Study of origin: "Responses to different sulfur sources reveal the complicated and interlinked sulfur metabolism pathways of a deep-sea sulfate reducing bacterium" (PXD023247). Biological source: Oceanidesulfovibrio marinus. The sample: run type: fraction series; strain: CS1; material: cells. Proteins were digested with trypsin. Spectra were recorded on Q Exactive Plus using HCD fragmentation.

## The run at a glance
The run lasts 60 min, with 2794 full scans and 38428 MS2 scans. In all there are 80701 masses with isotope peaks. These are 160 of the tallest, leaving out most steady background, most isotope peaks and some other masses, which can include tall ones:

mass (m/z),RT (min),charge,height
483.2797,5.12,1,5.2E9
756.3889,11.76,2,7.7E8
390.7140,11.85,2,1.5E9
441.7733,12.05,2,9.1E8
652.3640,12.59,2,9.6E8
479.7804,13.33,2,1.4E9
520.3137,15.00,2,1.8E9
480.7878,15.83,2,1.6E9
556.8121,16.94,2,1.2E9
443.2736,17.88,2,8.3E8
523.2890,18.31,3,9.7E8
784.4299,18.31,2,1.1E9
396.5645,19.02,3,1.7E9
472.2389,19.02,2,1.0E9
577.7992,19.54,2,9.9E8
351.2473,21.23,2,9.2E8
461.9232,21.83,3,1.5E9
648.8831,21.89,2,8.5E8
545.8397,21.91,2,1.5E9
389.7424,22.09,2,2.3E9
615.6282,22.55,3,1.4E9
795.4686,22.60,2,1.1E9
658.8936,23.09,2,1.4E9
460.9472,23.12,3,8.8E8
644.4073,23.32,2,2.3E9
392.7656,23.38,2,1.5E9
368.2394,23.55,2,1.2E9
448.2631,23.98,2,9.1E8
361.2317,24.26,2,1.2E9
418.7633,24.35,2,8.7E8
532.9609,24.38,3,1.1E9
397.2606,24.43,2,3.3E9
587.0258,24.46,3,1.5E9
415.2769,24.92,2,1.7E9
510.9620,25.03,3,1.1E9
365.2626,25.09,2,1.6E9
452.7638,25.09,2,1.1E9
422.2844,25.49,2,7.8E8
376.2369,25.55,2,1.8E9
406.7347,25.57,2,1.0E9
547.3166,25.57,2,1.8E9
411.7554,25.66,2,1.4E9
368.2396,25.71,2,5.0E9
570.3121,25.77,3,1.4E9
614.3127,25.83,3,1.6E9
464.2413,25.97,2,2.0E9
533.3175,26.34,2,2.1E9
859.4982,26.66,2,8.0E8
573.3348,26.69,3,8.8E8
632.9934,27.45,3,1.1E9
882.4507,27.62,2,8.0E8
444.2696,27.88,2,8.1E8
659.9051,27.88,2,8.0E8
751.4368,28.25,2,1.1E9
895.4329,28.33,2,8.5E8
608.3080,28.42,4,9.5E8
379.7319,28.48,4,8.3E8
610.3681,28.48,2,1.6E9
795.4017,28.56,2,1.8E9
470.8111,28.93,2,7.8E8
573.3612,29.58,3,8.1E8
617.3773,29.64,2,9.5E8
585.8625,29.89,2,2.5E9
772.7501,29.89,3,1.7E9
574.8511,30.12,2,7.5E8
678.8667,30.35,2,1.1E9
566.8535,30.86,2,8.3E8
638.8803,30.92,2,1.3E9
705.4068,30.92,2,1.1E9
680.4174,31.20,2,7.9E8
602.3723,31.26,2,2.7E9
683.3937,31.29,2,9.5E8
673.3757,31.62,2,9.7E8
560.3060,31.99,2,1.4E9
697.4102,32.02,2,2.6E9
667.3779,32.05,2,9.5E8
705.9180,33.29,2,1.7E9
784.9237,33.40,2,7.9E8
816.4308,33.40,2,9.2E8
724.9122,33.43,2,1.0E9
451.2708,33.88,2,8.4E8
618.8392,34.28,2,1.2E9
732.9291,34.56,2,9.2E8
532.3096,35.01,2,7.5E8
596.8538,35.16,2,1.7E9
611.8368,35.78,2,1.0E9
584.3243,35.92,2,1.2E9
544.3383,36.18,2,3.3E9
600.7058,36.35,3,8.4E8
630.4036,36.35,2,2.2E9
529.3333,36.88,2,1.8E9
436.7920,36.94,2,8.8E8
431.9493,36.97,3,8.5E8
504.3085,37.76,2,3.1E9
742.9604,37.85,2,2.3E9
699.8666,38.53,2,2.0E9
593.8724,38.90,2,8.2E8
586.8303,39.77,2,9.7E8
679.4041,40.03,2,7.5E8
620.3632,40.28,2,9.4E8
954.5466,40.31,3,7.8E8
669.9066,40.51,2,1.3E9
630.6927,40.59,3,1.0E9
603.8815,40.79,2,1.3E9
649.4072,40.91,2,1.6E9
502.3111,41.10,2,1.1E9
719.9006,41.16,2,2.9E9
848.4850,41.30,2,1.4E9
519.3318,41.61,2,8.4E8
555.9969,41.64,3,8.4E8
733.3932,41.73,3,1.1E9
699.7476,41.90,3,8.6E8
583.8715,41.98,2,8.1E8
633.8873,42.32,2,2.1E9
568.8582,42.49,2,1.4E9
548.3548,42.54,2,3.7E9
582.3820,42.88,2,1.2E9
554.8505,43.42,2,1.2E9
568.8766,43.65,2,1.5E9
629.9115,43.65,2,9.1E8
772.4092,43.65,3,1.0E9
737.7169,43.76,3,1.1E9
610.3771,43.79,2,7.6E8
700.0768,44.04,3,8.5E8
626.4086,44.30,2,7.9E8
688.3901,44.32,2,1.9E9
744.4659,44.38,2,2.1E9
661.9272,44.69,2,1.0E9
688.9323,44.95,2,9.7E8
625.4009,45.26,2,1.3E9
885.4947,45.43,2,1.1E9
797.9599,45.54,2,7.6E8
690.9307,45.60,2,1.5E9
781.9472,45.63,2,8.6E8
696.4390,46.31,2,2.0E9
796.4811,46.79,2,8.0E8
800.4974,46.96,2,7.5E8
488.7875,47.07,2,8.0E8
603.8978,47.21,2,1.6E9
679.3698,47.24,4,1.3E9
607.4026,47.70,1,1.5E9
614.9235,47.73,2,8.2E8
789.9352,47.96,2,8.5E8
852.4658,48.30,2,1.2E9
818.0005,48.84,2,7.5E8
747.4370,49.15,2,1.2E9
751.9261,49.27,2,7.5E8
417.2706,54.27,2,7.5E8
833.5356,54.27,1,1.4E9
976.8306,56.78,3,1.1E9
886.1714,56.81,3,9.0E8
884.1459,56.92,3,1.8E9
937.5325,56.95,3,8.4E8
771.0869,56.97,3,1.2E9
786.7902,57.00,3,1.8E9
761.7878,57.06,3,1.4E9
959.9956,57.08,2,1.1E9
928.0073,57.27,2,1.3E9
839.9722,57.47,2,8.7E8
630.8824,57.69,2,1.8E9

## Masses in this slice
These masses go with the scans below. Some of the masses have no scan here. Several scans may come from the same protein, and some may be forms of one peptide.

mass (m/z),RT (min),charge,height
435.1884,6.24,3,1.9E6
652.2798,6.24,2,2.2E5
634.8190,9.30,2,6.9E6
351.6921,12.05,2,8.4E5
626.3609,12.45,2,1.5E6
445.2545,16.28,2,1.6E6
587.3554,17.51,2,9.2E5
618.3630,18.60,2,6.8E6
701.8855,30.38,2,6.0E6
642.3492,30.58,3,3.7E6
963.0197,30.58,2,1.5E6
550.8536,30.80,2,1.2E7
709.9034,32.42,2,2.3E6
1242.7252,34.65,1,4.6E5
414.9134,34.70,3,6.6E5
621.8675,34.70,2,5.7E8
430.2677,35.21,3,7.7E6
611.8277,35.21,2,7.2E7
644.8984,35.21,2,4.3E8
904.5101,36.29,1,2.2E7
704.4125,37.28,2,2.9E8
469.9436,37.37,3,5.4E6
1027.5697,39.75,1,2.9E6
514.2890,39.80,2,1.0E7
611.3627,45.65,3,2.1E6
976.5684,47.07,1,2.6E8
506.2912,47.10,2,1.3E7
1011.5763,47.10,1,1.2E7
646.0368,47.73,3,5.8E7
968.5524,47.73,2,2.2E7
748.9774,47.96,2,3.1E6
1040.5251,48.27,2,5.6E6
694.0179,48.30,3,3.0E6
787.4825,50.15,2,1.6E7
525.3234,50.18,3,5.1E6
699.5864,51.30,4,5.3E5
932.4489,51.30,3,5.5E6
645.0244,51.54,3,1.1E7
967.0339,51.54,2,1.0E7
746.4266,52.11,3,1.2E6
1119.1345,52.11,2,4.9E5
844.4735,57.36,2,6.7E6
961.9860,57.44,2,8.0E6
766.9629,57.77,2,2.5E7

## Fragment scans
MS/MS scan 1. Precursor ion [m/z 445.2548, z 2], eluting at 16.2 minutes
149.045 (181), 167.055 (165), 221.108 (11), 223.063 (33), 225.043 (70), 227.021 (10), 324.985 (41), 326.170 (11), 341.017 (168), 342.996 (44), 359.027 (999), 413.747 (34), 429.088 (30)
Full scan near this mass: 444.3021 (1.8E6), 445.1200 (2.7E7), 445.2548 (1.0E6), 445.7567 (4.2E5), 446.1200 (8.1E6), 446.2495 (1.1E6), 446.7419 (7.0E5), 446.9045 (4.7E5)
Marked peaks: no assignments
Top hit: not identified

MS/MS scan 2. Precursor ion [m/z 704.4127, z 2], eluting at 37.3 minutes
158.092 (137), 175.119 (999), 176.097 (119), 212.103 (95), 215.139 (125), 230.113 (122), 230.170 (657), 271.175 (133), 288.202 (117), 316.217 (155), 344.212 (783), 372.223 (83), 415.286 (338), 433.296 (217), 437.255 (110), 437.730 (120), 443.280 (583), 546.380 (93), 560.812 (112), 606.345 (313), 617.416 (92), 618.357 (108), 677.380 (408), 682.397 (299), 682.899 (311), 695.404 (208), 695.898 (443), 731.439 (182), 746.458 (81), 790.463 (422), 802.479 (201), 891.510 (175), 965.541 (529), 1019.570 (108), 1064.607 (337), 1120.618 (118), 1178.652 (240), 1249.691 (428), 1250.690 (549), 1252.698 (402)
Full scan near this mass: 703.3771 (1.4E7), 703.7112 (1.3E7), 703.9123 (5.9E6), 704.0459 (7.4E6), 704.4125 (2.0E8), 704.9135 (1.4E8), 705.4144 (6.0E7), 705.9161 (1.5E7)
Marked peaks:
158.092,y1-NH3
175.119,y1
212.103,internal TQ-H2O
215.139,internal IT
230.113,internal TQ
230.170,whole tag
271.175,y2-NH3
288.202,y2
316.217,a1
344.212,b1
372.223,y3-NH3
415.286,a2
443.280,b2
606.345,b3
618.357,y5
677.380,b4
695.404,p-H2O++
695.898,p-NH3++
731.439,y6
790.463,b5
802.479,y7
891.510,b6
965.541,y8
1019.570,b7
1064.607,y9
1120.618,b8
Top hit: (tmt)-NVYAITQTLR, probability 0.99
Source protein: DNA-directed RNA polymerase subunit beta (rpoB, A0ABX6NLD5)

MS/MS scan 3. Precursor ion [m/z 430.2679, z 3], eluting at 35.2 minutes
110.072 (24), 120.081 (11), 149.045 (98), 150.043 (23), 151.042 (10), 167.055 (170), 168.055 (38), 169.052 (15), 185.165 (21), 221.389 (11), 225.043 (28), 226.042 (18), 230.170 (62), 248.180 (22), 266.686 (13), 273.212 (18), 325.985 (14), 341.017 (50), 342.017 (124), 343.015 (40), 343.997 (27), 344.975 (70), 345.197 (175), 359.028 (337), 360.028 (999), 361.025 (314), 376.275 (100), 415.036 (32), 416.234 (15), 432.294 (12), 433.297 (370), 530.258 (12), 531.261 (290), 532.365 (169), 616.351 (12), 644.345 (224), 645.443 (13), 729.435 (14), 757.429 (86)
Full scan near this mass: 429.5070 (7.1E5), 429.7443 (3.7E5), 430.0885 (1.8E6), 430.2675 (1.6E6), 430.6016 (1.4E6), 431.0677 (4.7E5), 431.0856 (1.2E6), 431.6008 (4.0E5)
Marked peaks:
230.170,whole tag
266.686,y3++
273.212,a1
376.275,y1
416.234,b2
433.297,y2
531.261,b3
532.365,y3
616.351,a4
644.345,b4
645.443,y4
729.435,a5
757.429,b5
Top hit: (tmt)-ADDILVGK(tmt), probability 0.98
Source protein: DNA-directed RNA polymerase subunit beta (rpoB, A0ABX6NLD5)

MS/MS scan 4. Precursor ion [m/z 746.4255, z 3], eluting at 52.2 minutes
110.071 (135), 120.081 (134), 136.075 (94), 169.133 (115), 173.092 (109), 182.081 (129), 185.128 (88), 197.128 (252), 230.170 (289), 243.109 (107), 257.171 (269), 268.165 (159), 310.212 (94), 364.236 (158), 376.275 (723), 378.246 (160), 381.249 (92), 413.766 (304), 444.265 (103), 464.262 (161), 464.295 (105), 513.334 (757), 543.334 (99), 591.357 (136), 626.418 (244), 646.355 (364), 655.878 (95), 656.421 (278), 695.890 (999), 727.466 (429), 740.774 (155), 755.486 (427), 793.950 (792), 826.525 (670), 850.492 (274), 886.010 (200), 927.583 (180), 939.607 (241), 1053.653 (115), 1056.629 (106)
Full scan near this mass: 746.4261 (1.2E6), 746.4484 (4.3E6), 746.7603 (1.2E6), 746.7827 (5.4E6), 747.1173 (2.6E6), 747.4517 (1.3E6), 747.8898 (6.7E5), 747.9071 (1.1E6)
Marked peaks:
136.075,Imm-Y
182.081,y1
230.170,whole tag
310.212,internal PVI
381.249,internal PVIA
646.355,b8++
695.890,b9++
793.950,b11++
850.492,b12++
886.010,b13++
Top hit: (tmt)-GSDK(tmt)PYANVPVIALTAY, probability 0.90
Source protein: histidine kinase (E8L03_08735, A0ABX6NHC4)

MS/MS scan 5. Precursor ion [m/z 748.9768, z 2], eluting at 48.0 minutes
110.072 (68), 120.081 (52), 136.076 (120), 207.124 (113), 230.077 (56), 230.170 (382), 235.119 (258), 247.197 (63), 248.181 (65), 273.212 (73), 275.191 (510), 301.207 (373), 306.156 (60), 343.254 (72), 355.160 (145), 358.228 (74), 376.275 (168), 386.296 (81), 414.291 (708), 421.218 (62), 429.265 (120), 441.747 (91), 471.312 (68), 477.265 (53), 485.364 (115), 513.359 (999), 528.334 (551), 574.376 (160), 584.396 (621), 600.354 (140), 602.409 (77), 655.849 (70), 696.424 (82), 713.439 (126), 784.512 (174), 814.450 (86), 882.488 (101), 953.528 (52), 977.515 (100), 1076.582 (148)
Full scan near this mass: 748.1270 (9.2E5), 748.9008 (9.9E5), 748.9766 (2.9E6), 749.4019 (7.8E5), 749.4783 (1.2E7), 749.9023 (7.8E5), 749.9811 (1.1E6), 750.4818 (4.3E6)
Marked peaks:
230.170,whole tag
273.212,a1
301.207,b1
358.228,b2
376.275,y1
471.312,b3
574.376,y3
600.354,b4
713.439,b5
784.512,y5
Top hit: (tmt)-AGIELPLPTK(tmt), probability 0.99
Source protein: Type II secretion system F family protein (DQK91_13420, A0A6P1ZG46)

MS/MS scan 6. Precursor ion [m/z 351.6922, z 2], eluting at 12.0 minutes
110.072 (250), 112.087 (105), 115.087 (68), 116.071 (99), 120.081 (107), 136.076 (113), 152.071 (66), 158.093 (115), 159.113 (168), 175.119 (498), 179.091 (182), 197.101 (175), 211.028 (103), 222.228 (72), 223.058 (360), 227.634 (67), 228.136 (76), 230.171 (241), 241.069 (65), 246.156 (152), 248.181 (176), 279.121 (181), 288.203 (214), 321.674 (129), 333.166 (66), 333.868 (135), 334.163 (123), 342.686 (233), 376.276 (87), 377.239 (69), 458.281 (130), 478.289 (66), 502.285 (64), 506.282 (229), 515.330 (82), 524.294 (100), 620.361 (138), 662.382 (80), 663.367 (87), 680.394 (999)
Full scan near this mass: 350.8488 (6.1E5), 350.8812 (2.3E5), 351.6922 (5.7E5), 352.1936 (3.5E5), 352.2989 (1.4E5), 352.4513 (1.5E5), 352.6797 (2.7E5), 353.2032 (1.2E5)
Marked peaks: no assignments
Top hit: no reliable match

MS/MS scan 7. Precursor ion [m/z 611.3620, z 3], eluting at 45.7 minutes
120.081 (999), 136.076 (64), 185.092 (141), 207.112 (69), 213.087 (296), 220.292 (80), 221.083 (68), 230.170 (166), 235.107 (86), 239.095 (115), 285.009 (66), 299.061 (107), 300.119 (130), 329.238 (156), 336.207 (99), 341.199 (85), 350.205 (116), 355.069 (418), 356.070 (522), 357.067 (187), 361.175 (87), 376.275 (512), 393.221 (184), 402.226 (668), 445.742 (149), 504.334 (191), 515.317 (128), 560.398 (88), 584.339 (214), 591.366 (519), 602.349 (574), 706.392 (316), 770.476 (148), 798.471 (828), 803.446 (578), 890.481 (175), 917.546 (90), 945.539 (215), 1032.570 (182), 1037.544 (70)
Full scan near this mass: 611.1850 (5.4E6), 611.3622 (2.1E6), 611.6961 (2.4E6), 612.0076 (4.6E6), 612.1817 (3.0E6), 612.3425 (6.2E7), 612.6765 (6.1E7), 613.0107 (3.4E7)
Marked peaks:
120.081,Imm-F
230.170,whole tag
376.275,y1
560.398,y3
890.481,b6
Top hit: (tmt)-SLFQANPDAVALK(tmt), probability 0.35
Source protein: histidine kinase (E8L03_08735, A0ABX6NHC4), if the peptide is right
Likely co-fragmented peptide: (tmt)-VWSPVFSPDSQK(tmt) [z=3] - y2 504.334, b2 515.317, y3 591.366, b3 602.349, y4 706.392, b5 798.471, y5 803.446, b6 945.539, b7 1032.570, y7 1037.544

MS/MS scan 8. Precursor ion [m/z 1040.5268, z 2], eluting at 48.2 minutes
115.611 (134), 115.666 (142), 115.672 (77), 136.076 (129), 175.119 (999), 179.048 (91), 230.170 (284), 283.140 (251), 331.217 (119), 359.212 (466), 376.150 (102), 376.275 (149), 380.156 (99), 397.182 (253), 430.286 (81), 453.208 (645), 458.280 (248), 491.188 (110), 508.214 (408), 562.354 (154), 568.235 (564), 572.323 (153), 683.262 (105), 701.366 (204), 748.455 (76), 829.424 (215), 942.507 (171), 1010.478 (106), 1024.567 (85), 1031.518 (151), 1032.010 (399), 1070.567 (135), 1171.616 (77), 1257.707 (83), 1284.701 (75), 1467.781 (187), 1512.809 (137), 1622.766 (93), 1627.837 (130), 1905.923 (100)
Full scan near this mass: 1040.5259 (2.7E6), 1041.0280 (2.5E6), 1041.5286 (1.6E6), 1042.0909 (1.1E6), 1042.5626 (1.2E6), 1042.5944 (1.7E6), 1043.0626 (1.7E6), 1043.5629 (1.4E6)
Marked peaks:
136.076,Imm-Y
175.119,y1
230.170,whole tag
331.217,a1
359.212,b1
430.286,a2
453.208,y3
458.280,b2
568.235,y4
572.323,b3
683.262,y5
701.366,b4
829.424,b5
942.507,b6
1010.478,y8
1031.518,p-H2O++
1032.010,p-NH3++
1070.567,b7
1171.616,b8
1284.701,b9
1512.809,b11
1622.766,y13
1627.837,b12
1905.923,b14
Top hit: (tmt)-EVNEQLQTLIDDYDR, probability 0.99
Source protein: DNA-directed RNA polymerase subunit beta (rpoB, A0ABX6NLD5)

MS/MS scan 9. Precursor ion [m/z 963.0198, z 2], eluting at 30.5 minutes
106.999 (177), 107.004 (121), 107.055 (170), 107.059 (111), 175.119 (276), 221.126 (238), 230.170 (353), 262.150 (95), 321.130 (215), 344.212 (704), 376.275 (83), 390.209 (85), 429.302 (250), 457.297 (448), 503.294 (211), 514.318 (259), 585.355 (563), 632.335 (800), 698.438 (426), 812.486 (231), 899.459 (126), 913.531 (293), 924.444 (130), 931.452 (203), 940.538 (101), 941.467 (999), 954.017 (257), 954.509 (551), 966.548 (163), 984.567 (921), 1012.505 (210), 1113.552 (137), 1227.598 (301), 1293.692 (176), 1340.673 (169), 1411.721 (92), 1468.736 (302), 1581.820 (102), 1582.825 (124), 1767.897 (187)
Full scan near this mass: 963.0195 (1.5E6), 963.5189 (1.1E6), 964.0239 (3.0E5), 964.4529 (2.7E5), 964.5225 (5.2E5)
Marked peaks:
175.119,y1
230.170,whole tag
262.150,y2
344.212,b1
390.209,y3
429.302,a2
457.297,b2
503.294,y4
514.318,b3
585.355,b4
632.335,y5
698.438,b5
812.486,b6
913.531,b7
924.444,y8-NH3
941.467,y8
954.017,p-H2O++
954.509,p-NH3++
966.548,b8-H2O
984.567,b8
1012.505,y9
1113.552,y10
1227.598,y11
1293.692,b11
1340.673,y12
1411.721,y13
1468.736,y14
1581.820,y15
1582.825,y15 M+1
Top hit: (tmt)-NIGAINTAPPDEIQSR, probability 0.99
Source protein: histidine kinase (E8L03_08735, A0ABX6NHC4)

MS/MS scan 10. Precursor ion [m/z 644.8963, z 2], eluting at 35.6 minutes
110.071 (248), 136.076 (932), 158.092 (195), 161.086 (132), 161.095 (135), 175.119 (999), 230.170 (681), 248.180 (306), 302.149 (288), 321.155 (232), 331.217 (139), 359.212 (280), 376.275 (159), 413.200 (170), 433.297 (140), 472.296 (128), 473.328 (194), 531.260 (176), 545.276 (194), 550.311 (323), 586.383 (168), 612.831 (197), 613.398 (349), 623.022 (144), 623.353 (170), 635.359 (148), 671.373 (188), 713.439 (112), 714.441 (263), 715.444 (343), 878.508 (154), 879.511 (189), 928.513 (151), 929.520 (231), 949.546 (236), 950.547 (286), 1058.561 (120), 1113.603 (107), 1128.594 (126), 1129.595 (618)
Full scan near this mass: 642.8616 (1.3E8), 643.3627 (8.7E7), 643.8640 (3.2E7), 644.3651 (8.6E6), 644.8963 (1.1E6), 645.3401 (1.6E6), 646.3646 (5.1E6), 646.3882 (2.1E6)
Same neutral mass as scan 3, in a different charge state and at about the same time. The peaks in common include that scan's b3, y1 and y2.
Marked peaks:
230.170,whole tag
376.275,y1
433.297,y2
531.260,b3
Top hit: (tmt)-ADDILVGK(tmt), probability 0.65
Source protein: DNA-directed RNA polymerase subunit beta (rpoB, A0ABX6NLD5), if the peptide is right

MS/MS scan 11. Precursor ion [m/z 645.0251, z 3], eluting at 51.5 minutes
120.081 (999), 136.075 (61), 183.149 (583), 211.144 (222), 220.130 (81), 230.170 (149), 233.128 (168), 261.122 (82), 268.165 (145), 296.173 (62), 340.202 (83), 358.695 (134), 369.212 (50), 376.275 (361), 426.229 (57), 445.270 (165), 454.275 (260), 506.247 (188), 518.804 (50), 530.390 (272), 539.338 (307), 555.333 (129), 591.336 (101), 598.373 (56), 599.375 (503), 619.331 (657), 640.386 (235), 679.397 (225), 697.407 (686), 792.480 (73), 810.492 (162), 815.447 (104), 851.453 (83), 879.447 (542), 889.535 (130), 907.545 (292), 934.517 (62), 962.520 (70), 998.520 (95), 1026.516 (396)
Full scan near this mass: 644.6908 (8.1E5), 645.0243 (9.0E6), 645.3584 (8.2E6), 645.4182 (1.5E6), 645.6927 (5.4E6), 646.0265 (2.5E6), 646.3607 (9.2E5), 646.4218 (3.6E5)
Marked peaks:
120.081,Imm-F
136.075,Imm-Y
183.149,internal IP-CO
211.144,internal IP
230.170,whole tag
233.128,internal PY-CO
261.122,internal PY
268.165,internal PLG
340.202,y4-H2O++
369.212,internal PLGT
376.275,y1
445.270,y6-H2O++
454.275,y6++
506.247,b2
518.804,y7-H2O++
539.338,y2
555.333,b3-CH4SO
591.336,a3
619.331,b3
640.386,y3
679.397,y4-H2O
697.407,y4
792.480,y5-H2O
810.492,y5
815.447,b5-CH4SO
851.453,a5
879.447,b5
889.535,y6-H2O
907.545,y6
962.520,b6-CH4SO
998.520,a6
1026.516,b6
Top hit: (tmt)-EM(ox)IPYFPLGTYK(tmt), probability 0.99
Source protein: 2-oxoglutarate oxidoreductase (DQK91_04190, A0A6P1ZN89)

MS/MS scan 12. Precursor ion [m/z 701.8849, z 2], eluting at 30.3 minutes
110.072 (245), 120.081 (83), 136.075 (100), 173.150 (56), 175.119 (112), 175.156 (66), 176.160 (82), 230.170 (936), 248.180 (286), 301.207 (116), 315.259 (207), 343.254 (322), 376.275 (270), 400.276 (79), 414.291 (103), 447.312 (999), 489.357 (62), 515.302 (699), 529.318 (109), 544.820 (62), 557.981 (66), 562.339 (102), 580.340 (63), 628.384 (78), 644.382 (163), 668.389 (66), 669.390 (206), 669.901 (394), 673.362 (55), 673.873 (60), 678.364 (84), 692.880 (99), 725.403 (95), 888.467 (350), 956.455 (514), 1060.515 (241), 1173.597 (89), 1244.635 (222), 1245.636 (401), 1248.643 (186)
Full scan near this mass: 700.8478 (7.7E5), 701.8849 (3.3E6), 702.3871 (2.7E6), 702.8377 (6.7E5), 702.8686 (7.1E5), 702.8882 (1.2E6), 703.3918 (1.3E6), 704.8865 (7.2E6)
Marked peaks:
136.075,Imm-Y
230.170,whole tag
315.259,a1
343.254,b1
376.275,y1
400.276,b2
447.312,y2
515.302,b3
562.339,y3
678.364,b4
692.880,p-H2O++
725.403,y4
888.467,y5
956.455,b6
1060.515,y7
Top hit: (tmt)-IGDYYDAK(tmt), probability 0.99
Source protein: Uncharacterized protein (DQK91_20025, A0A6P1ZD27)

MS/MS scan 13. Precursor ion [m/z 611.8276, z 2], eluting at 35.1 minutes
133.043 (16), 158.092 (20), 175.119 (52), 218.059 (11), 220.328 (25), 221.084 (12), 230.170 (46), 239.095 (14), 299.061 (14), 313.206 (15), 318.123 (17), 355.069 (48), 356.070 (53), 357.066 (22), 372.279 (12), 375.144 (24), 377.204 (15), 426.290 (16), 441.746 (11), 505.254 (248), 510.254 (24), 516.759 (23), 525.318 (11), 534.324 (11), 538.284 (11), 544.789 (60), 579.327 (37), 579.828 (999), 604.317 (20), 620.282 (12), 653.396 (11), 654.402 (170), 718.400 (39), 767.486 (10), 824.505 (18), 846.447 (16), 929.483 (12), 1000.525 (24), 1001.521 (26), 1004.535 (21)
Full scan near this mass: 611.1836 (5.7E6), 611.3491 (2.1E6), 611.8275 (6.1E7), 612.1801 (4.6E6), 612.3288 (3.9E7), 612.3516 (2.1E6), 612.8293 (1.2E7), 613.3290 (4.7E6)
Marked peaks:
133.043,Imm-C(cam)
158.092,y1-NH3
175.119,y1
230.170,whole tag
318.123,y2-NH3
375.144,y3-NH3
377.204,b1
426.290,b2-CH4SO
505.254,y4
579.828,p-CH4SO++
620.282,y5
654.402,b4-CH4SO
718.400,b4
767.486,b5-CH4SO
824.505,b6-CH4SO
846.447,y7
Top hit: (tmt)-M(ox)LLDLGC(cam)R, probability 0.99
Source protein: Triosephosphate isomerase (tpiA, A0ABX6NBZ8)

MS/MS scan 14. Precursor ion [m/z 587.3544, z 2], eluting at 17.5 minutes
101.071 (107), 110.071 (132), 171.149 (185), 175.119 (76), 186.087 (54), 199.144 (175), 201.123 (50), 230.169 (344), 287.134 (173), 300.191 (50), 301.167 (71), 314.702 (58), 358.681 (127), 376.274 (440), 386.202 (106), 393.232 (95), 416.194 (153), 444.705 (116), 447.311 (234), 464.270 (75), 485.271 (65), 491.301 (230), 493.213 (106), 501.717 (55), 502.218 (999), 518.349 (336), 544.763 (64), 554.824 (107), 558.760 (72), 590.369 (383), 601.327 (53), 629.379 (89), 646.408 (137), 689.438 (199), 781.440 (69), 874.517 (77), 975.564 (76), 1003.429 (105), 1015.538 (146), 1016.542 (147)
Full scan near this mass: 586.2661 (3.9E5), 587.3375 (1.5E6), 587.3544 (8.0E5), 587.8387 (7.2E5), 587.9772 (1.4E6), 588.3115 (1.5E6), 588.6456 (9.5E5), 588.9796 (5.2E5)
Marked peaks:
101.071,Imm-Q
171.149,a2
199.144,b2
230.169,whole tag
287.134,internal TGQ
300.191,b3
376.274,y1
386.202,internal VTGQ
485.271,b5
491.301,y2
590.369,y3
689.438,y4
874.517,y6
975.564,y7
Top hit: VVTGQVVDK(tmt), probability 0.99
Source protein: DNA-directed RNA polymerase subunit beta (rpoB, A0ABX6NLD5)

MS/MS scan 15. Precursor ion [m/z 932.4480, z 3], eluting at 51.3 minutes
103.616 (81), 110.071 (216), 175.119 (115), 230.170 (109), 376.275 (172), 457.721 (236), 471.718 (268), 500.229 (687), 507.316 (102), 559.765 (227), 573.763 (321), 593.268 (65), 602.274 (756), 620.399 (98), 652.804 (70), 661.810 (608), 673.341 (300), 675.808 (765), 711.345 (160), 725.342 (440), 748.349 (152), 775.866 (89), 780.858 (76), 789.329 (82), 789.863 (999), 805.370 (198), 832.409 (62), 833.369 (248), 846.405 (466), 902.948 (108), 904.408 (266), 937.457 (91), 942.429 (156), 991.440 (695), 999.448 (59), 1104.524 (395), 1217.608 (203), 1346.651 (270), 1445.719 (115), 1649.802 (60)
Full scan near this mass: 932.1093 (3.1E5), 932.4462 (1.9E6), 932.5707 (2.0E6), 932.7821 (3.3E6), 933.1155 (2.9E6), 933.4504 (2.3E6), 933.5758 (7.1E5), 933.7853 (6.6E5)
Marked peaks:
110.071,Imm-H
175.119,y1
230.170,whole tag
471.718,b6++
500.229,b7++
573.763,b8++
593.268,b9-H2O++
602.274,b9++
673.341,y5
675.808,b10++
725.342,b11++
748.349,b4
780.858,b12-H2O++
789.863,b12++
805.370,b5
833.369,y6
846.405,b13++
902.948,b14++
904.408,y7
937.457,b15-H2O++
942.429,b6
991.440,y8
999.448,b7
1104.524,y9
1217.608,y10
1346.651,y11
1445.719,y12
1649.802,y14
Top hit: (tmt)-C(cam)QTEGHGFGFVELLSAC(cam)PTNWR, probability 0.99
Source protein: 2-oxoglutarate oxidoreductase (DQK91_04190, A0A6P1ZN89)

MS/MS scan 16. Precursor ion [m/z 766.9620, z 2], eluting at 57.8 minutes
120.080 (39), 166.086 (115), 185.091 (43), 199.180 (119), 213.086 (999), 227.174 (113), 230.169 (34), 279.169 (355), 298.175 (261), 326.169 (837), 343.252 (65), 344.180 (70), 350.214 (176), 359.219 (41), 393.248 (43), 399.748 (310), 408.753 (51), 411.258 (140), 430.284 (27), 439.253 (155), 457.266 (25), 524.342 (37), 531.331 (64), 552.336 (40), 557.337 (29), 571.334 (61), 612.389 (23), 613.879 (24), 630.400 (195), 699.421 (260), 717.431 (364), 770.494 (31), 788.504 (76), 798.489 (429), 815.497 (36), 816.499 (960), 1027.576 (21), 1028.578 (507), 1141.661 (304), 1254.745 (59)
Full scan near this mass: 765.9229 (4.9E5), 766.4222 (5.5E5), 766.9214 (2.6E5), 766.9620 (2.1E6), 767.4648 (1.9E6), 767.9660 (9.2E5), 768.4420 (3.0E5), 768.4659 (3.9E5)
Marked peaks:
120.080,Imm-F
166.086,y1
185.091,internal PD-CO
199.180,internal LI-CO
213.086,internal PD
227.174,internal LI
230.169,whole tag
279.169,y2
326.169,internal PDL
343.252,b1
430.284,b2
439.253,internal PDLI
531.331,b3
552.336,internal PDLIL
612.389,b4-H2O
630.400,b4
699.421,b5-H2O
717.431,b5
788.504,a6
798.489,b6-H2O
816.499,b6
1028.578,b8
1141.661,b9
1254.745,b10
Top hit: (tmt)-LSTVSVPDLILF, probability 0.99
Source protein: Type II secretion system F family protein (DQK91_13420, A0A6P1ZG46)

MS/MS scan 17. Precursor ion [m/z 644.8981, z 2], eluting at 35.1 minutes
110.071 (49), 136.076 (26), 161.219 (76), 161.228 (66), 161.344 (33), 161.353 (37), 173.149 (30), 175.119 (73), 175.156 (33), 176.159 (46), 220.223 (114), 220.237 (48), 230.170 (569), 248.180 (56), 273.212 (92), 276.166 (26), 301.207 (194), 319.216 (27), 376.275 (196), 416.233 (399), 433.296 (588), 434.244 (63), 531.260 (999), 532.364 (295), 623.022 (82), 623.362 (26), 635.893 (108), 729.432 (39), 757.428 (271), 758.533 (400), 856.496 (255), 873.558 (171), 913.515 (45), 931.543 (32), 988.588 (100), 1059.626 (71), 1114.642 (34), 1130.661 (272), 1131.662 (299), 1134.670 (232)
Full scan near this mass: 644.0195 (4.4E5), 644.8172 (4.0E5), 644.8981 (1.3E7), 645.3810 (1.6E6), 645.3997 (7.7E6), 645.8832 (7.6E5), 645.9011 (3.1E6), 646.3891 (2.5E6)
Same neutral mass as scan 3, in a different charge state and at about the same time. The peaks in common include that scan's b2, b3, b5, y1, y2 and y3.
Marked peaks:
230.170,whole tag
273.212,a1
301.207,b1
376.275,y1
416.233,b2
433.296,y2
531.260,b3
532.364,y3
635.893,p-H2O++
729.432,a5
757.428,b5
758.533,y5
856.496,b6
873.558,y6
913.515,b7
988.588,y7
Top hit: (tmt)-ADDILVGK(tmt), probability 0.99
Source protein: DNA-directed RNA polymerase subunit beta (rpoB, A0ABX6NLD5)

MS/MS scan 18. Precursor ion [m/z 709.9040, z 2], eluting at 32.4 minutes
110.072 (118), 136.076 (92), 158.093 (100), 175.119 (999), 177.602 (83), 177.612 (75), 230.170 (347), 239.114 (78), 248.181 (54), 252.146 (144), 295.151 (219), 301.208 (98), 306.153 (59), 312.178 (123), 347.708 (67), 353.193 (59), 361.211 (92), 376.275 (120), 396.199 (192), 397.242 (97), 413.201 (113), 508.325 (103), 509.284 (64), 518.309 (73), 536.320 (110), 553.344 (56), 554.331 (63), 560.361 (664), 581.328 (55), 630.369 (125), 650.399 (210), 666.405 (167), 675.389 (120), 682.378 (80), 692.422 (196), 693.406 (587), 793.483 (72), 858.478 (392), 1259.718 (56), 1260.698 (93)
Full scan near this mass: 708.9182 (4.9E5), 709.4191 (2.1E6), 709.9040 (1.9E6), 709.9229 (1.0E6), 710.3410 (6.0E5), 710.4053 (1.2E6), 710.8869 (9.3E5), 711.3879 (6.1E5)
Marked peaks:
158.093,y1-NH3
175.119,y1
230.170,whole tag
361.211,b1
Top hit: (tmt)-MIGVTQNITGR, probability 0.60
Source protein: histidine kinase (E8L03_08735, A0ABX6NHC4), if the peptide is right
Likely co-fragmented peptide: (tmt)-ASLELDPSK(tmt) [z=2] - y1 376.275, y3 560.361, b4 630.369, y4 675.389, b6 858.478

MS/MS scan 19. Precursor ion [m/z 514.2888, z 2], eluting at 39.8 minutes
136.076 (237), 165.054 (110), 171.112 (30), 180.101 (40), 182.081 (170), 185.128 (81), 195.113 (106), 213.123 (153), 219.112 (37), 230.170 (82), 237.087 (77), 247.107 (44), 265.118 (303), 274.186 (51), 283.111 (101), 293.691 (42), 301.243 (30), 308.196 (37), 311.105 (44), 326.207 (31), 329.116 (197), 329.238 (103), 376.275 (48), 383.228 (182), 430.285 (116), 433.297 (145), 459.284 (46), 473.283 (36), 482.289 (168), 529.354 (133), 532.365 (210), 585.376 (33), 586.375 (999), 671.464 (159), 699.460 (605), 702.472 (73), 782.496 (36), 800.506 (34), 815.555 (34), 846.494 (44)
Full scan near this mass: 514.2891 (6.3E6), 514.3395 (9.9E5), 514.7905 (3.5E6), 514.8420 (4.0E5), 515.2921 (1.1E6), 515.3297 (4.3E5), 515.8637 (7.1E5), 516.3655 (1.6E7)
Marked peaks:
136.076,Imm-Y
171.112,internal GI
182.081,y1
230.170,whole tag
265.118,y2-CH4SO
301.243,a1
311.105,y2-H2O
329.116,y2
329.238,b1
430.285,b2
482.289,p-CH4SO++
529.354,b3
586.375,b4
671.464,a5
699.460,b5
782.496,b6-CH4SO
846.494,b6
Top hit: (tmt)-VTVGIM(ox)Y, probability 0.99
Source protein: DNA-directed RNA polymerase subunit beta (rpoB, A0ABX6NLD5)

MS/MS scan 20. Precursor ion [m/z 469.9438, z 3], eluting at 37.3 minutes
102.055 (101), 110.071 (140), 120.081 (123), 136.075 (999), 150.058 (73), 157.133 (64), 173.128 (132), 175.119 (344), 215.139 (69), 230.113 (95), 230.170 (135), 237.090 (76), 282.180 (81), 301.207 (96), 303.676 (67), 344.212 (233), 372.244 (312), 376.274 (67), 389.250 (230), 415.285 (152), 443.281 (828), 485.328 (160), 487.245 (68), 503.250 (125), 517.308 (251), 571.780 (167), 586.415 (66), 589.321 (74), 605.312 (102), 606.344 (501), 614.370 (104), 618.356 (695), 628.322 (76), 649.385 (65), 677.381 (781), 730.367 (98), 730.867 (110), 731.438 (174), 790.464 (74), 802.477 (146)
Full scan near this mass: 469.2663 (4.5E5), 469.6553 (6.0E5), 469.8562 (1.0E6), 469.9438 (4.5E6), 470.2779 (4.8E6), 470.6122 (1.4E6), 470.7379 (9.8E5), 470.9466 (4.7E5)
The same neutral mass as scan 2, in a different charge state and at about the same time. Recurring here: that scan's b2, b3, b4, b5, y1, y5, y6 and y7.
Marked peaks:
136.075,Imm-Y
175.119,y1
215.139,internal IT
230.113,internal TQ
230.170,whole tag
344.212,b1
389.250,y3
415.285,a2
443.281,b2
517.308,y4
589.321,b3-NH3
606.344,b3
618.356,y5
649.385,a4
677.381,b4
731.438,y6
790.464,b5
802.477,y7
Top hit: (tmt)-NVYAITQTLR, probability 0.99
Source protein: DNA-directed RNA polymerase subunit beta (rpoB, A0ABX6NLD5)

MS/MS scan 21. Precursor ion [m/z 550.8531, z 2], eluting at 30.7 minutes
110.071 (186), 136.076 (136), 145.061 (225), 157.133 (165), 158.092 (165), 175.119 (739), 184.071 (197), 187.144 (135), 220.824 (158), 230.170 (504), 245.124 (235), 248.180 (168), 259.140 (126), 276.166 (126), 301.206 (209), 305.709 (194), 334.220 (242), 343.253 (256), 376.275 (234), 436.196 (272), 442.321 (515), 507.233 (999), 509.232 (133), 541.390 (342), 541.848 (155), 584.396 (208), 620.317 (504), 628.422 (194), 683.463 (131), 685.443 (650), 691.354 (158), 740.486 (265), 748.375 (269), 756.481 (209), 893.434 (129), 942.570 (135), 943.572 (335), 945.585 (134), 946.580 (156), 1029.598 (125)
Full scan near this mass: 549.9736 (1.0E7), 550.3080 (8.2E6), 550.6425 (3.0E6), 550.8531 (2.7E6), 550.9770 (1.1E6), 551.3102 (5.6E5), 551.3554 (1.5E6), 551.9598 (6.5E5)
Marked peaks:
158.092,y1-NH3
175.119,y1
230.170,whole tag
245.124,y2-NH3
301.206,b1
541.848,p-H2O++
584.396,b4
683.463,b5
740.486,b6
Top hit: (tmt)-AVALVGVSR, probability 0.99
Source protein: histidine kinase (E8L03_08735, A0ABX6NHC4)

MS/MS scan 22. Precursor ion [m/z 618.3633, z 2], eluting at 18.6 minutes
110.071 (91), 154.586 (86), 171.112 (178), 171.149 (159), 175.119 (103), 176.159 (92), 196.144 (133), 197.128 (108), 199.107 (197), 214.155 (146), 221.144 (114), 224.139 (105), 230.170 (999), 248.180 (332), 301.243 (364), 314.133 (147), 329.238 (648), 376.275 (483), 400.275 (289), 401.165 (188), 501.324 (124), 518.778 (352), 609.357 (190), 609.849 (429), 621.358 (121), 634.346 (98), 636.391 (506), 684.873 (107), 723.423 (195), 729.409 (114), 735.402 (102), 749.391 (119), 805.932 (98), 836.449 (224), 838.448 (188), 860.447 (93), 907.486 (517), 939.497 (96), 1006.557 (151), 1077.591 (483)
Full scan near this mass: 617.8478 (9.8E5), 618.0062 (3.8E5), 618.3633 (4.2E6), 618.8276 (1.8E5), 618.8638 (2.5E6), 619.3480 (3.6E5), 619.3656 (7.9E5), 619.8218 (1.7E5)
Marked peaks:
230.170,whole tag
301.243,a1
329.238,b1
376.275,y1
400.275,b2
501.324,b3
609.357,p-H2O++
609.849,p-NH3++
621.358,y3
729.409,b5
735.402,y4
836.449,y5
860.447,b6
907.486,y6
Top hit: (tmt)-VATNNMK(tmt), probability 0.99
Source protein: 2-oxoglutarate oxidoreductase (DQK91_04190, A0A6P1ZN89)

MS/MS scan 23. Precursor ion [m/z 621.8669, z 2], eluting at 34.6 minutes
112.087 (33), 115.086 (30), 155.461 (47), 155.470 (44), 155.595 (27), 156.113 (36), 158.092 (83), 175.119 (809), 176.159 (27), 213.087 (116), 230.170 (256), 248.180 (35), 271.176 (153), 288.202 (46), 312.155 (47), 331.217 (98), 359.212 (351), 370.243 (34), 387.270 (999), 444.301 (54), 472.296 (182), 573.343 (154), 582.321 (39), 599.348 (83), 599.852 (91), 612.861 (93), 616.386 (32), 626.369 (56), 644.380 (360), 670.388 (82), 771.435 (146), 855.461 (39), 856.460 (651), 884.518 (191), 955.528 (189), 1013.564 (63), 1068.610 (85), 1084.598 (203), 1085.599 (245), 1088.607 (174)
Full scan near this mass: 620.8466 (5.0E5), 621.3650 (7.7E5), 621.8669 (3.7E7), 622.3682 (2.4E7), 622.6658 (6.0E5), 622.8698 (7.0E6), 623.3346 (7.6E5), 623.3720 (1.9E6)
Marked peaks:
112.087,Imm-R-NH3
158.092,y1-NH3
175.119,y1
213.087,internal PD
230.170,whole tag
271.176,y2-NH3
288.202,y2
312.155,internal PDV
331.217,a1
359.212,b1
370.243,y3-NH3
387.270,y3
444.301,a2
472.296,b2
573.343,b3
582.321,y5-NH3
599.348,y5
612.861,p-H2O++
616.386,a4
626.369,b4-H2O
644.380,b4
670.388,y6
771.435,y7
856.460,b6
884.518,y8
955.528,b7
1068.610,b8
Top hit: (tmt)-ELTAPDVLR, probability 0.99
Source protein: DNA-directed RNA polymerase subunit beta (rpoB, A0ABX6NLD5)

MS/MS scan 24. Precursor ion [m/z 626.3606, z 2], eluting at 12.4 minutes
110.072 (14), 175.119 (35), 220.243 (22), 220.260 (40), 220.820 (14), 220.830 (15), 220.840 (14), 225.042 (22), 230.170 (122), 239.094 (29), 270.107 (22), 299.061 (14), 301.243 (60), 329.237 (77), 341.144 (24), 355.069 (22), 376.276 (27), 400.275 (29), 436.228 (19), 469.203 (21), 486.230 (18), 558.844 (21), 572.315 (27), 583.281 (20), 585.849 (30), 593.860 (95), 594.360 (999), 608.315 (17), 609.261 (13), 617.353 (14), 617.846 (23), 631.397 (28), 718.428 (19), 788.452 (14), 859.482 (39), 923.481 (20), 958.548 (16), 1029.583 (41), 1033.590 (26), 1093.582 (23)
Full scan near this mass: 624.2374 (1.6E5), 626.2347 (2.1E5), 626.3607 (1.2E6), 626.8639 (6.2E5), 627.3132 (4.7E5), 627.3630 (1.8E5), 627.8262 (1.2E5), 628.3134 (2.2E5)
Compared with scan 22, this peptide measures about 15.99 Da heavier. The peaks in common include that scan's b1, b2 and y1. Moved by the same mass: that scan's y6 to 923.481.
Marked peaks:
230.170,whole tag
301.243,a1
329.237,b1
376.276,y1
400.275,b2
594.360,p-CH4SO++
617.353,p-H2O++
617.846,p-NH3++
788.452,y5-CH4SO
859.482,y6-CH4SO
923.481,y6
Top hit: (tmt)-VATNNM(ox)K(tmt), probability 0.90
Source protein: 2-oxoglutarate oxidoreductase (DQK91_04190, A0A6P1ZN89)

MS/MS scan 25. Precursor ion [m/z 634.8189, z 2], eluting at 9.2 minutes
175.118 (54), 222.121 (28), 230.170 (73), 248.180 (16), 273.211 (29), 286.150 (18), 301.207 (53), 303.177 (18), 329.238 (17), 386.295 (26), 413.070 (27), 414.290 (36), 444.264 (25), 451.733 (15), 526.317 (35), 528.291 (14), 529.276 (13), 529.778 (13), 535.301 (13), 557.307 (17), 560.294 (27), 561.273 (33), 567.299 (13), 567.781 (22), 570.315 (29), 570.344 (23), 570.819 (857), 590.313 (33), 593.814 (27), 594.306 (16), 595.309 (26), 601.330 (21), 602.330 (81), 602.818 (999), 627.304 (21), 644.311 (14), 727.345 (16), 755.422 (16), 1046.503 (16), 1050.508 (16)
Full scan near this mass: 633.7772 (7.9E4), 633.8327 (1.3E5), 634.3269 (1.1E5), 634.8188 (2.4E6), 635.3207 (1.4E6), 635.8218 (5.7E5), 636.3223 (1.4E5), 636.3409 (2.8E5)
Marked peaks:
175.118,y1
230.170,whole tag
273.211,a1
286.150,y2-NH3
301.207,b1
303.177,y2
386.295,a2
414.290,b2
602.818,p-CH4SO++
644.311,y6-CH4SO
755.422,b6-CH4SO
Top hit: (tmt)-ALM(ox)GSNM(ox)QR, probability 0.90
Source protein: DNA-directed RNA polymerase subunit beta (rpoB, A0ABX6NLD5)

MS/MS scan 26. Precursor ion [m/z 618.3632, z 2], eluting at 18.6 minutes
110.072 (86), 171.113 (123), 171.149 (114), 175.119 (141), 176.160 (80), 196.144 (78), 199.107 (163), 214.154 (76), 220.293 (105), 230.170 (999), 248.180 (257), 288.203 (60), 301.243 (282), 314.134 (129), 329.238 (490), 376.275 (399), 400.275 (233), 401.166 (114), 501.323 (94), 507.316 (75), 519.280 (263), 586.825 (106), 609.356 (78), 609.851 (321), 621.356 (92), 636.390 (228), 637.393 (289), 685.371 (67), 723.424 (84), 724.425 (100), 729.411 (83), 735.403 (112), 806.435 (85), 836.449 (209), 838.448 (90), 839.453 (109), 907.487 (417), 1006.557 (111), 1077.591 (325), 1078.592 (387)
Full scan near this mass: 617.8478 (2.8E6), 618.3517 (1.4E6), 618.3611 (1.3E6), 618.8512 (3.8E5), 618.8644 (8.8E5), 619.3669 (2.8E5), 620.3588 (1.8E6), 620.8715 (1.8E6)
Same precursor as scan 22 and at about the same time. The peaks in common include that scan's b2, b3, b5, y1, y3, y4, y5 and y6.
Marked peaks:
230.170,whole tag
301.243,a1
329.238,b1
376.275,y1
400.275,b2
501.323,b3
507.316,y2
609.356,p-H2O++
609.851,p-NH3++
621.356,y3
729.411,b5
735.403,y4
836.449,y5
907.487,y6
Top hit: (tmt)-VATNNMK(tmt), probability 0.99
Source protein: 2-oxoglutarate oxidoreductase (DQK91_04190, A0A6P1ZN89)

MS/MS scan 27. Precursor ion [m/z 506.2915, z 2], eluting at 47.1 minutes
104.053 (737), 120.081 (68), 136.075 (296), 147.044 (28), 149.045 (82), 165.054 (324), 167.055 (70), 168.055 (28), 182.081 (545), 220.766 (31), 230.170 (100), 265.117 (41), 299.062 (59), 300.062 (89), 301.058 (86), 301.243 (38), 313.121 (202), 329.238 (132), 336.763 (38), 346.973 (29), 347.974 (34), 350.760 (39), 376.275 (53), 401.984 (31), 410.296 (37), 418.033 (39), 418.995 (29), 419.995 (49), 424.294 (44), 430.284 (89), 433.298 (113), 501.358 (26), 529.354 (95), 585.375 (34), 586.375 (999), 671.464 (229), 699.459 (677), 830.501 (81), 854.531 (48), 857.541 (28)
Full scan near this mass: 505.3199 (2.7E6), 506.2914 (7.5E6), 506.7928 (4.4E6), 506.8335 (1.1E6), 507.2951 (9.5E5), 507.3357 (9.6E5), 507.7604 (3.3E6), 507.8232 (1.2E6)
Compared with scan 19, the neutral mass is about 15.99 Da lighter. Recurring here: that scan's b1, b2, b3, b4, b5 and y1. Shifted by that mass: that scan's b6 to 830.501, y2 to 313.121.
Marked peaks:
104.053,Imm-M
136.075,Imm-Y
182.081,y1
230.170,whole tag
301.243,a1
313.121,y2
329.238,b1
430.284,b2
501.358,a3
529.354,b3
586.375,b4
671.464,a5
699.459,b5
830.501,b6
Top hit: (tmt)-VTVGIMY, probability 0.99
Source protein: DNA-directed RNA polymerase subunit beta (rpoB, A0ABX6NLD5)

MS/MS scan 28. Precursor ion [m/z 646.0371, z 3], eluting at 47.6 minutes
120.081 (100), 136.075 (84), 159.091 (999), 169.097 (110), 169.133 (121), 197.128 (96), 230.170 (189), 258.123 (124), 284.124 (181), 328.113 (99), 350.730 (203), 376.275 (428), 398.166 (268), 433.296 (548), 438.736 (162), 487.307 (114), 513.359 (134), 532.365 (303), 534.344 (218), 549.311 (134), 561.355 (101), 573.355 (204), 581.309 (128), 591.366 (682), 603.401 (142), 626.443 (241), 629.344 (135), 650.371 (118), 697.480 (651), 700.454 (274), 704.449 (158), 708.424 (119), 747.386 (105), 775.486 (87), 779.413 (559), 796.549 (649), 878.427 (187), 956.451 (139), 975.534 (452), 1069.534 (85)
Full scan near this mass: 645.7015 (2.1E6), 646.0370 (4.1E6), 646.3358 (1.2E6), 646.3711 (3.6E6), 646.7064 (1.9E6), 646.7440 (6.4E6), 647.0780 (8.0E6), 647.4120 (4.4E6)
Marked peaks:
136.075,Imm-Y
159.091,Imm-W
169.133,internal PV-CO
197.128,internal PV
230.170,whole tag
258.123,internal WA
376.275,y1
433.296,y2
487.307,b3
534.344,y3
573.355,y4-H2O
591.366,y4
650.371,b4
704.449,y5
775.486,y6
779.413,b5
975.534,b7
Top hit: (tmt)-SVAYEPVWAIGTGK(tmt), probability 0.99
Source protein: Triosephosphate isomerase (tpiA, A0ABX6NBZ8)

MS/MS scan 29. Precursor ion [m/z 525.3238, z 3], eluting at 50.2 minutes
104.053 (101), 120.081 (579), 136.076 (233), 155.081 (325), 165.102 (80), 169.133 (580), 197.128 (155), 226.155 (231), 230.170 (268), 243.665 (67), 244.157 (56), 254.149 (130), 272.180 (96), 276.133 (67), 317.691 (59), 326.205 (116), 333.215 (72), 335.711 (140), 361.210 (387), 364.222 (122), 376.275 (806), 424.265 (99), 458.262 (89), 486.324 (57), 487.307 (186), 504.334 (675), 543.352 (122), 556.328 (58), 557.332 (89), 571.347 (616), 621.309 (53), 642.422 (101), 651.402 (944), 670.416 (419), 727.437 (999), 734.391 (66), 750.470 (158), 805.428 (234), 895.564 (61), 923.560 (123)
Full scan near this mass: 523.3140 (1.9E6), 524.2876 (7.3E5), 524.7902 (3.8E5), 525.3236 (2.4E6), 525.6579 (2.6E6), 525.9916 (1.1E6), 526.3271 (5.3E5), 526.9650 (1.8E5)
Marked peaks:
104.053,Imm-M
120.081,Imm-F
155.081,internal GP
169.133,internal PV-CO
197.128,internal PV
230.170,whole tag
244.157,y2-NH3++
254.149,internal VGP
276.133,internal FQ
317.691,y3-NH3++
326.205,y3++
333.215,a1
361.210,b1
376.275,y1
424.265,y5++
458.262,b2
486.324,y2-H2O
487.307,y2-NH3
504.334,y2
543.352,a3
571.347,b3
642.422,a4
651.402,y3
670.416,b4
727.437,b5
750.470,y4
895.564,a7
923.560,b7
Top hit: (tmt)-MPIVGPVFQK(tmt), probability 0.99
Source protein: Type II secretion system F family protein (DQK91_13420, A0A6P1ZG46)

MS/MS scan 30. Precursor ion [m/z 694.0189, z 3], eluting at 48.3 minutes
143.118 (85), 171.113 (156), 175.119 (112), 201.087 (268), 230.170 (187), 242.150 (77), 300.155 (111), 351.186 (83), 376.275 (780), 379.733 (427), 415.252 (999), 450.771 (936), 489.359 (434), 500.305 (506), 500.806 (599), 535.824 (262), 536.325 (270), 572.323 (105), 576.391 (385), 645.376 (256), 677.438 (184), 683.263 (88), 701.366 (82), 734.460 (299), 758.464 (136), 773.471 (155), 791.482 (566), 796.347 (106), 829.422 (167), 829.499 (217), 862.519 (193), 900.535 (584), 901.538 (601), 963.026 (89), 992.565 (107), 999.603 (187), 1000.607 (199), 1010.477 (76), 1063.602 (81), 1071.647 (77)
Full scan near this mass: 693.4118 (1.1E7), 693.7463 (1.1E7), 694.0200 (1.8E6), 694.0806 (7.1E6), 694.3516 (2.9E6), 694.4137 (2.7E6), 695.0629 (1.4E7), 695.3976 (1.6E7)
Same neutral mass as scan 8, at another charge and at about the same time. The peaks in common include that scan's b3, b4, b5, y1, y5 and y8.
Marked peaks:
175.119,y1
230.170,whole tag
572.323,b3
683.263,y5
701.366,b4
796.347,y6
829.422,b5
1010.477,y8
Top hit: (tmt)-EVNEQLQTLIDDYDR, probability 0.90
Source protein: DNA-directed RNA polymerase subunit beta (rpoB, A0ABX6NLD5)

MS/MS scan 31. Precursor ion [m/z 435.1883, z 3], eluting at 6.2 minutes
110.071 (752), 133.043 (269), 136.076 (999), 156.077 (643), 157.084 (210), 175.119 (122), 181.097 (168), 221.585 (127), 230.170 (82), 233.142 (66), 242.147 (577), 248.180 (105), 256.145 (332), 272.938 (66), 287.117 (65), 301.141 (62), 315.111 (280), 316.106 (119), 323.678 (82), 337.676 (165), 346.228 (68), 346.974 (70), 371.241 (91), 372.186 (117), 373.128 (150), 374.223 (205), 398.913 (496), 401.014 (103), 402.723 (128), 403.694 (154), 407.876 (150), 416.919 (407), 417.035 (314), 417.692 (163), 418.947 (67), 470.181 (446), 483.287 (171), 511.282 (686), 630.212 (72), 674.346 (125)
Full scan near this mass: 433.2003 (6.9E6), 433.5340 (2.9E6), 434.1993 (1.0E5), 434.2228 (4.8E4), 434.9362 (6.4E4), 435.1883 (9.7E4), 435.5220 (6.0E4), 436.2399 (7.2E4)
Marked peaks:
110.071,Imm-H
133.043,Imm-C(cam)
136.076,Imm-Y
156.077,y1
230.170,whole tag
256.145,b3++
315.111,internal C(cam)PG
316.106,y2
337.676,b4++
346.228,a2
373.128,y3
374.223,b2
417.692,b5++
470.181,y4
483.287,a3
511.282,b3
630.212,y5
674.346,b4
Top hit: (tmt)-GSHYC(cam)PGC(cam)H, probability 0.99
Source protein: 2-oxoglutarate oxidoreductase (DQK91_04190, A0A6P1ZN89)

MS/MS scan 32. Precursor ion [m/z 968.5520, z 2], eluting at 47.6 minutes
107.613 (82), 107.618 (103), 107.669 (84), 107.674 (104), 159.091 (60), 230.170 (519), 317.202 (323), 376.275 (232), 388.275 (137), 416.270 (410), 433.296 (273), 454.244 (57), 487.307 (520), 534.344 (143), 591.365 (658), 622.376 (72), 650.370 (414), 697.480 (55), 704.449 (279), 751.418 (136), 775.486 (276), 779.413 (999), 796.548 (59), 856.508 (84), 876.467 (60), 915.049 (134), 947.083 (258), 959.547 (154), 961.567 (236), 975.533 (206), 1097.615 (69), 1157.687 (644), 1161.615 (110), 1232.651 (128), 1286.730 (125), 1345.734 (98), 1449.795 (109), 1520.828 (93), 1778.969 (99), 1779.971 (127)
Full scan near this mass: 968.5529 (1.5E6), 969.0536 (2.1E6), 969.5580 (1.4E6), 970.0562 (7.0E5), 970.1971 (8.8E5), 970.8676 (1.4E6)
Same neutral mass as scan 28, at another charge and at about the same time. Recurring here: scan 28's b5, b7, y1, y2, y3, y4, y5 and y6.
Marked peaks:
159.091,Imm-W
230.170,whole tag
317.202,b1
376.275,y1
388.275,a2
416.270,b2
433.296,y2
454.244,internal PVWA
487.307,b3
534.344,y3
591.365,y4
622.376,a4
650.370,b4
704.449,y5
751.418,a5
775.486,y6
779.413,b5
876.467,b6
959.547,p-H2O++
961.567,y7
975.533,b7
1157.687,y9
1161.615,b8
1232.651,b9
1286.730,y10
1345.734,b10
1449.795,y11
1520.828,y12
Top hit: (tmt)-SVAYEPVWAIGTGK(tmt), probability 0.99
Source protein: Triosephosphate isomerase (tpiA, A0ABX6NBZ8)

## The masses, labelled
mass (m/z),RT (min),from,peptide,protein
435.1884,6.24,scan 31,(tmt)-GSHYC(cam)PGC(cam)H,2-oxoglutarate oxidoreductase (A0A6P1ZN89)
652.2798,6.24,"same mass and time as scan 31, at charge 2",(tmt)-GSHYC(cam)PGC(cam)H,2-oxoglutarate oxidoreductase (A0A6P1ZN89)
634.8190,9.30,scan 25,(tmt)-ALM(ox)GSNM(ox)QR,rpoB
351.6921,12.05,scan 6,no label,-
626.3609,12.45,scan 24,(tmt)-VATNNM(ox)K(tmt),2-oxoglutarate oxidoreductase (A0A6P1ZN89)
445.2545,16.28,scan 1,no label,-
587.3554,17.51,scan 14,VVTGQVVDK(tmt),rpoB
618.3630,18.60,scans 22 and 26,(tmt)-VATNNMK(tmt),2-oxoglutarate oxidoreductase (A0A6P1ZN89)
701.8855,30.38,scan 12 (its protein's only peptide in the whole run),(tmt)-IGDYYDAK(tmt),Uncharacterized protein (A0A6P1ZD27) (rests on one peptide)
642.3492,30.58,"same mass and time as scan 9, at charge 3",(tmt)-NIGAINTAPPDEIQSR,histidine kinase (A0ABX6NHC4)
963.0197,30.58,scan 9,(tmt)-NIGAINTAPPDEIQSR,histidine kinase (A0ABX6NHC4)
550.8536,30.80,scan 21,(tmt)-AVALVGVSR,histidine kinase (A0ABX6NHC4)
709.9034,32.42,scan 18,(tmt)-MIGVTQNITGR (uncertain),"histidine kinase (A0ABX6NHC4), if the peptide is right"
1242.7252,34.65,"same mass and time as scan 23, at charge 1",(tmt)-ELTAPDVLR,rpoB
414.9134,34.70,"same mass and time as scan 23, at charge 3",(tmt)-ELTAPDVLR,rpoB
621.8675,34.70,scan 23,(tmt)-ELTAPDVLR,rpoB
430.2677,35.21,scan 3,(tmt)-ADDILVGK(tmt),rpoB
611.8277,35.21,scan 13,(tmt)-M(ox)LLDLGC(cam)R,tpiA
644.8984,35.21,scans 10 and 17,(tmt)-ADDILVGK(tmt),rpoB
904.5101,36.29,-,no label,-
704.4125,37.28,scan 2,(tmt)-NVYAITQTLR,rpoB
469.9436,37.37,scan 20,(tmt)-NVYAITQTLR,rpoB
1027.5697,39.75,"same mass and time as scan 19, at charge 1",(tmt)-VTVGIM(ox)Y,rpoB
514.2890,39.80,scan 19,(tmt)-VTVGIM(ox)Y,rpoB
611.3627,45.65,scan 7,(tmt)-SLFQANPDAVALK(tmt) (only a guess),"histidine kinase (A0ABX6NHC4), if the peptide is right"
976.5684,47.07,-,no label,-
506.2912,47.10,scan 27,(tmt)-VTVGIMY,rpoB
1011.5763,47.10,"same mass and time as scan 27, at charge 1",(tmt)-VTVGIMY,rpoB
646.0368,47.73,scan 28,(tmt)-SVAYEPVWAIGTGK(tmt),tpiA
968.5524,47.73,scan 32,(tmt)-SVAYEPVWAIGTGK(tmt),tpiA
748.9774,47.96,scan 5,(tmt)-AGIELPLPTK(tmt),Type II secretion system F family protein (A0A6P1ZG46)
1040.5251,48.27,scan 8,(tmt)-EVNEQLQTLIDDYDR,rpoB
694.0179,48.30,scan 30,(tmt)-EVNEQLQTLIDDYDR,rpoB
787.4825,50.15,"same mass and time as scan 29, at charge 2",(tmt)-MPIVGPVFQK(tmt),Type II secretion system F family protein (A0A6P1ZG46)
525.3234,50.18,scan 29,(tmt)-MPIVGPVFQK(tmt),Type II secretion system F family protein (A0A6P1ZG46)
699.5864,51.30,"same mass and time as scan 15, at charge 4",(tmt)-C(cam)QTEGHGFGFVELLSAC(cam)PTNWR,2-oxoglutarate oxidoreductase (A0A6P1ZN89)
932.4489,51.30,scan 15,(tmt)-C(cam)QTEGHGFGFVELLSAC(cam)PTNWR,2-oxoglutarate oxidoreductase (A0A6P1ZN89)
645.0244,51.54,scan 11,(tmt)-EM(ox)IPYFPLGTYK(tmt),2-oxoglutarate oxidoreductase (A0A6P1ZN89)
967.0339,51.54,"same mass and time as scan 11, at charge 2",(tmt)-EM(ox)IPYFPLGTYK(tmt),2-oxoglutarate oxidoreductase (A0A6P1ZN89)
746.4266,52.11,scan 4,(tmt)-GSDK(tmt)PYANVPVIALTAY,histidine kinase (A0ABX6NHC4)
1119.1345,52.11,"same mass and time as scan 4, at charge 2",(tmt)-GSDK(tmt)PYANVPVIALTAY,histidine kinase (A0ABX6NHC4)
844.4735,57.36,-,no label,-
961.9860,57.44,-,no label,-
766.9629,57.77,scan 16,(tmt)-LSTVSVPDLILF,Type II secretion system F family protein (A0A6P1ZG46)

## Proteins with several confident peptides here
- Scans 2, 3, 8, 14, 17, 19, 20, 23, 25, 27 and 30: 7 peptides of DNA-directed RNA polymerase subunit beta (rpoB, A0ABX6NLD5). These scans cover residues 678-686, 771-779, 879-886, 963-972, 1025-1039, 1153-1161 and 1241-1247 of its 1367 residues. Scan 10 may belong here too.
- Scans 4, 9 and 21: 3 peptides of histidine kinase (E8L03_08735, A0ABX6NHC4). These scans cover residues 197-212, 1055-1063 and 1679-1695 of its 1874 residues. Scans 7 and 18 may belong here too.
- Scans 5, 16 and 29: 3 peptides of Type II secretion system F family protein (DQK91_13420, A0A6P1ZG46). These scans cover residues 59-70, 202-211 and 258-267 of its 404 residues.
- Scans 11, 15, 22, 24, 26 and 31: 4 peptides of 2-oxoglutarate oxidoreductase (DQK91_04190, A0A6P1ZN89). These scans cover residues 20-28, 181-187, 202-223 and 236-247 of its 250 residues.
- Scans 13, 28 and 32: 2 peptides of Triosephosphate isomerase (tpiA, A0ABX6NBZ8). These scans cover residues 83-90 and 165-178 of its 250 residues.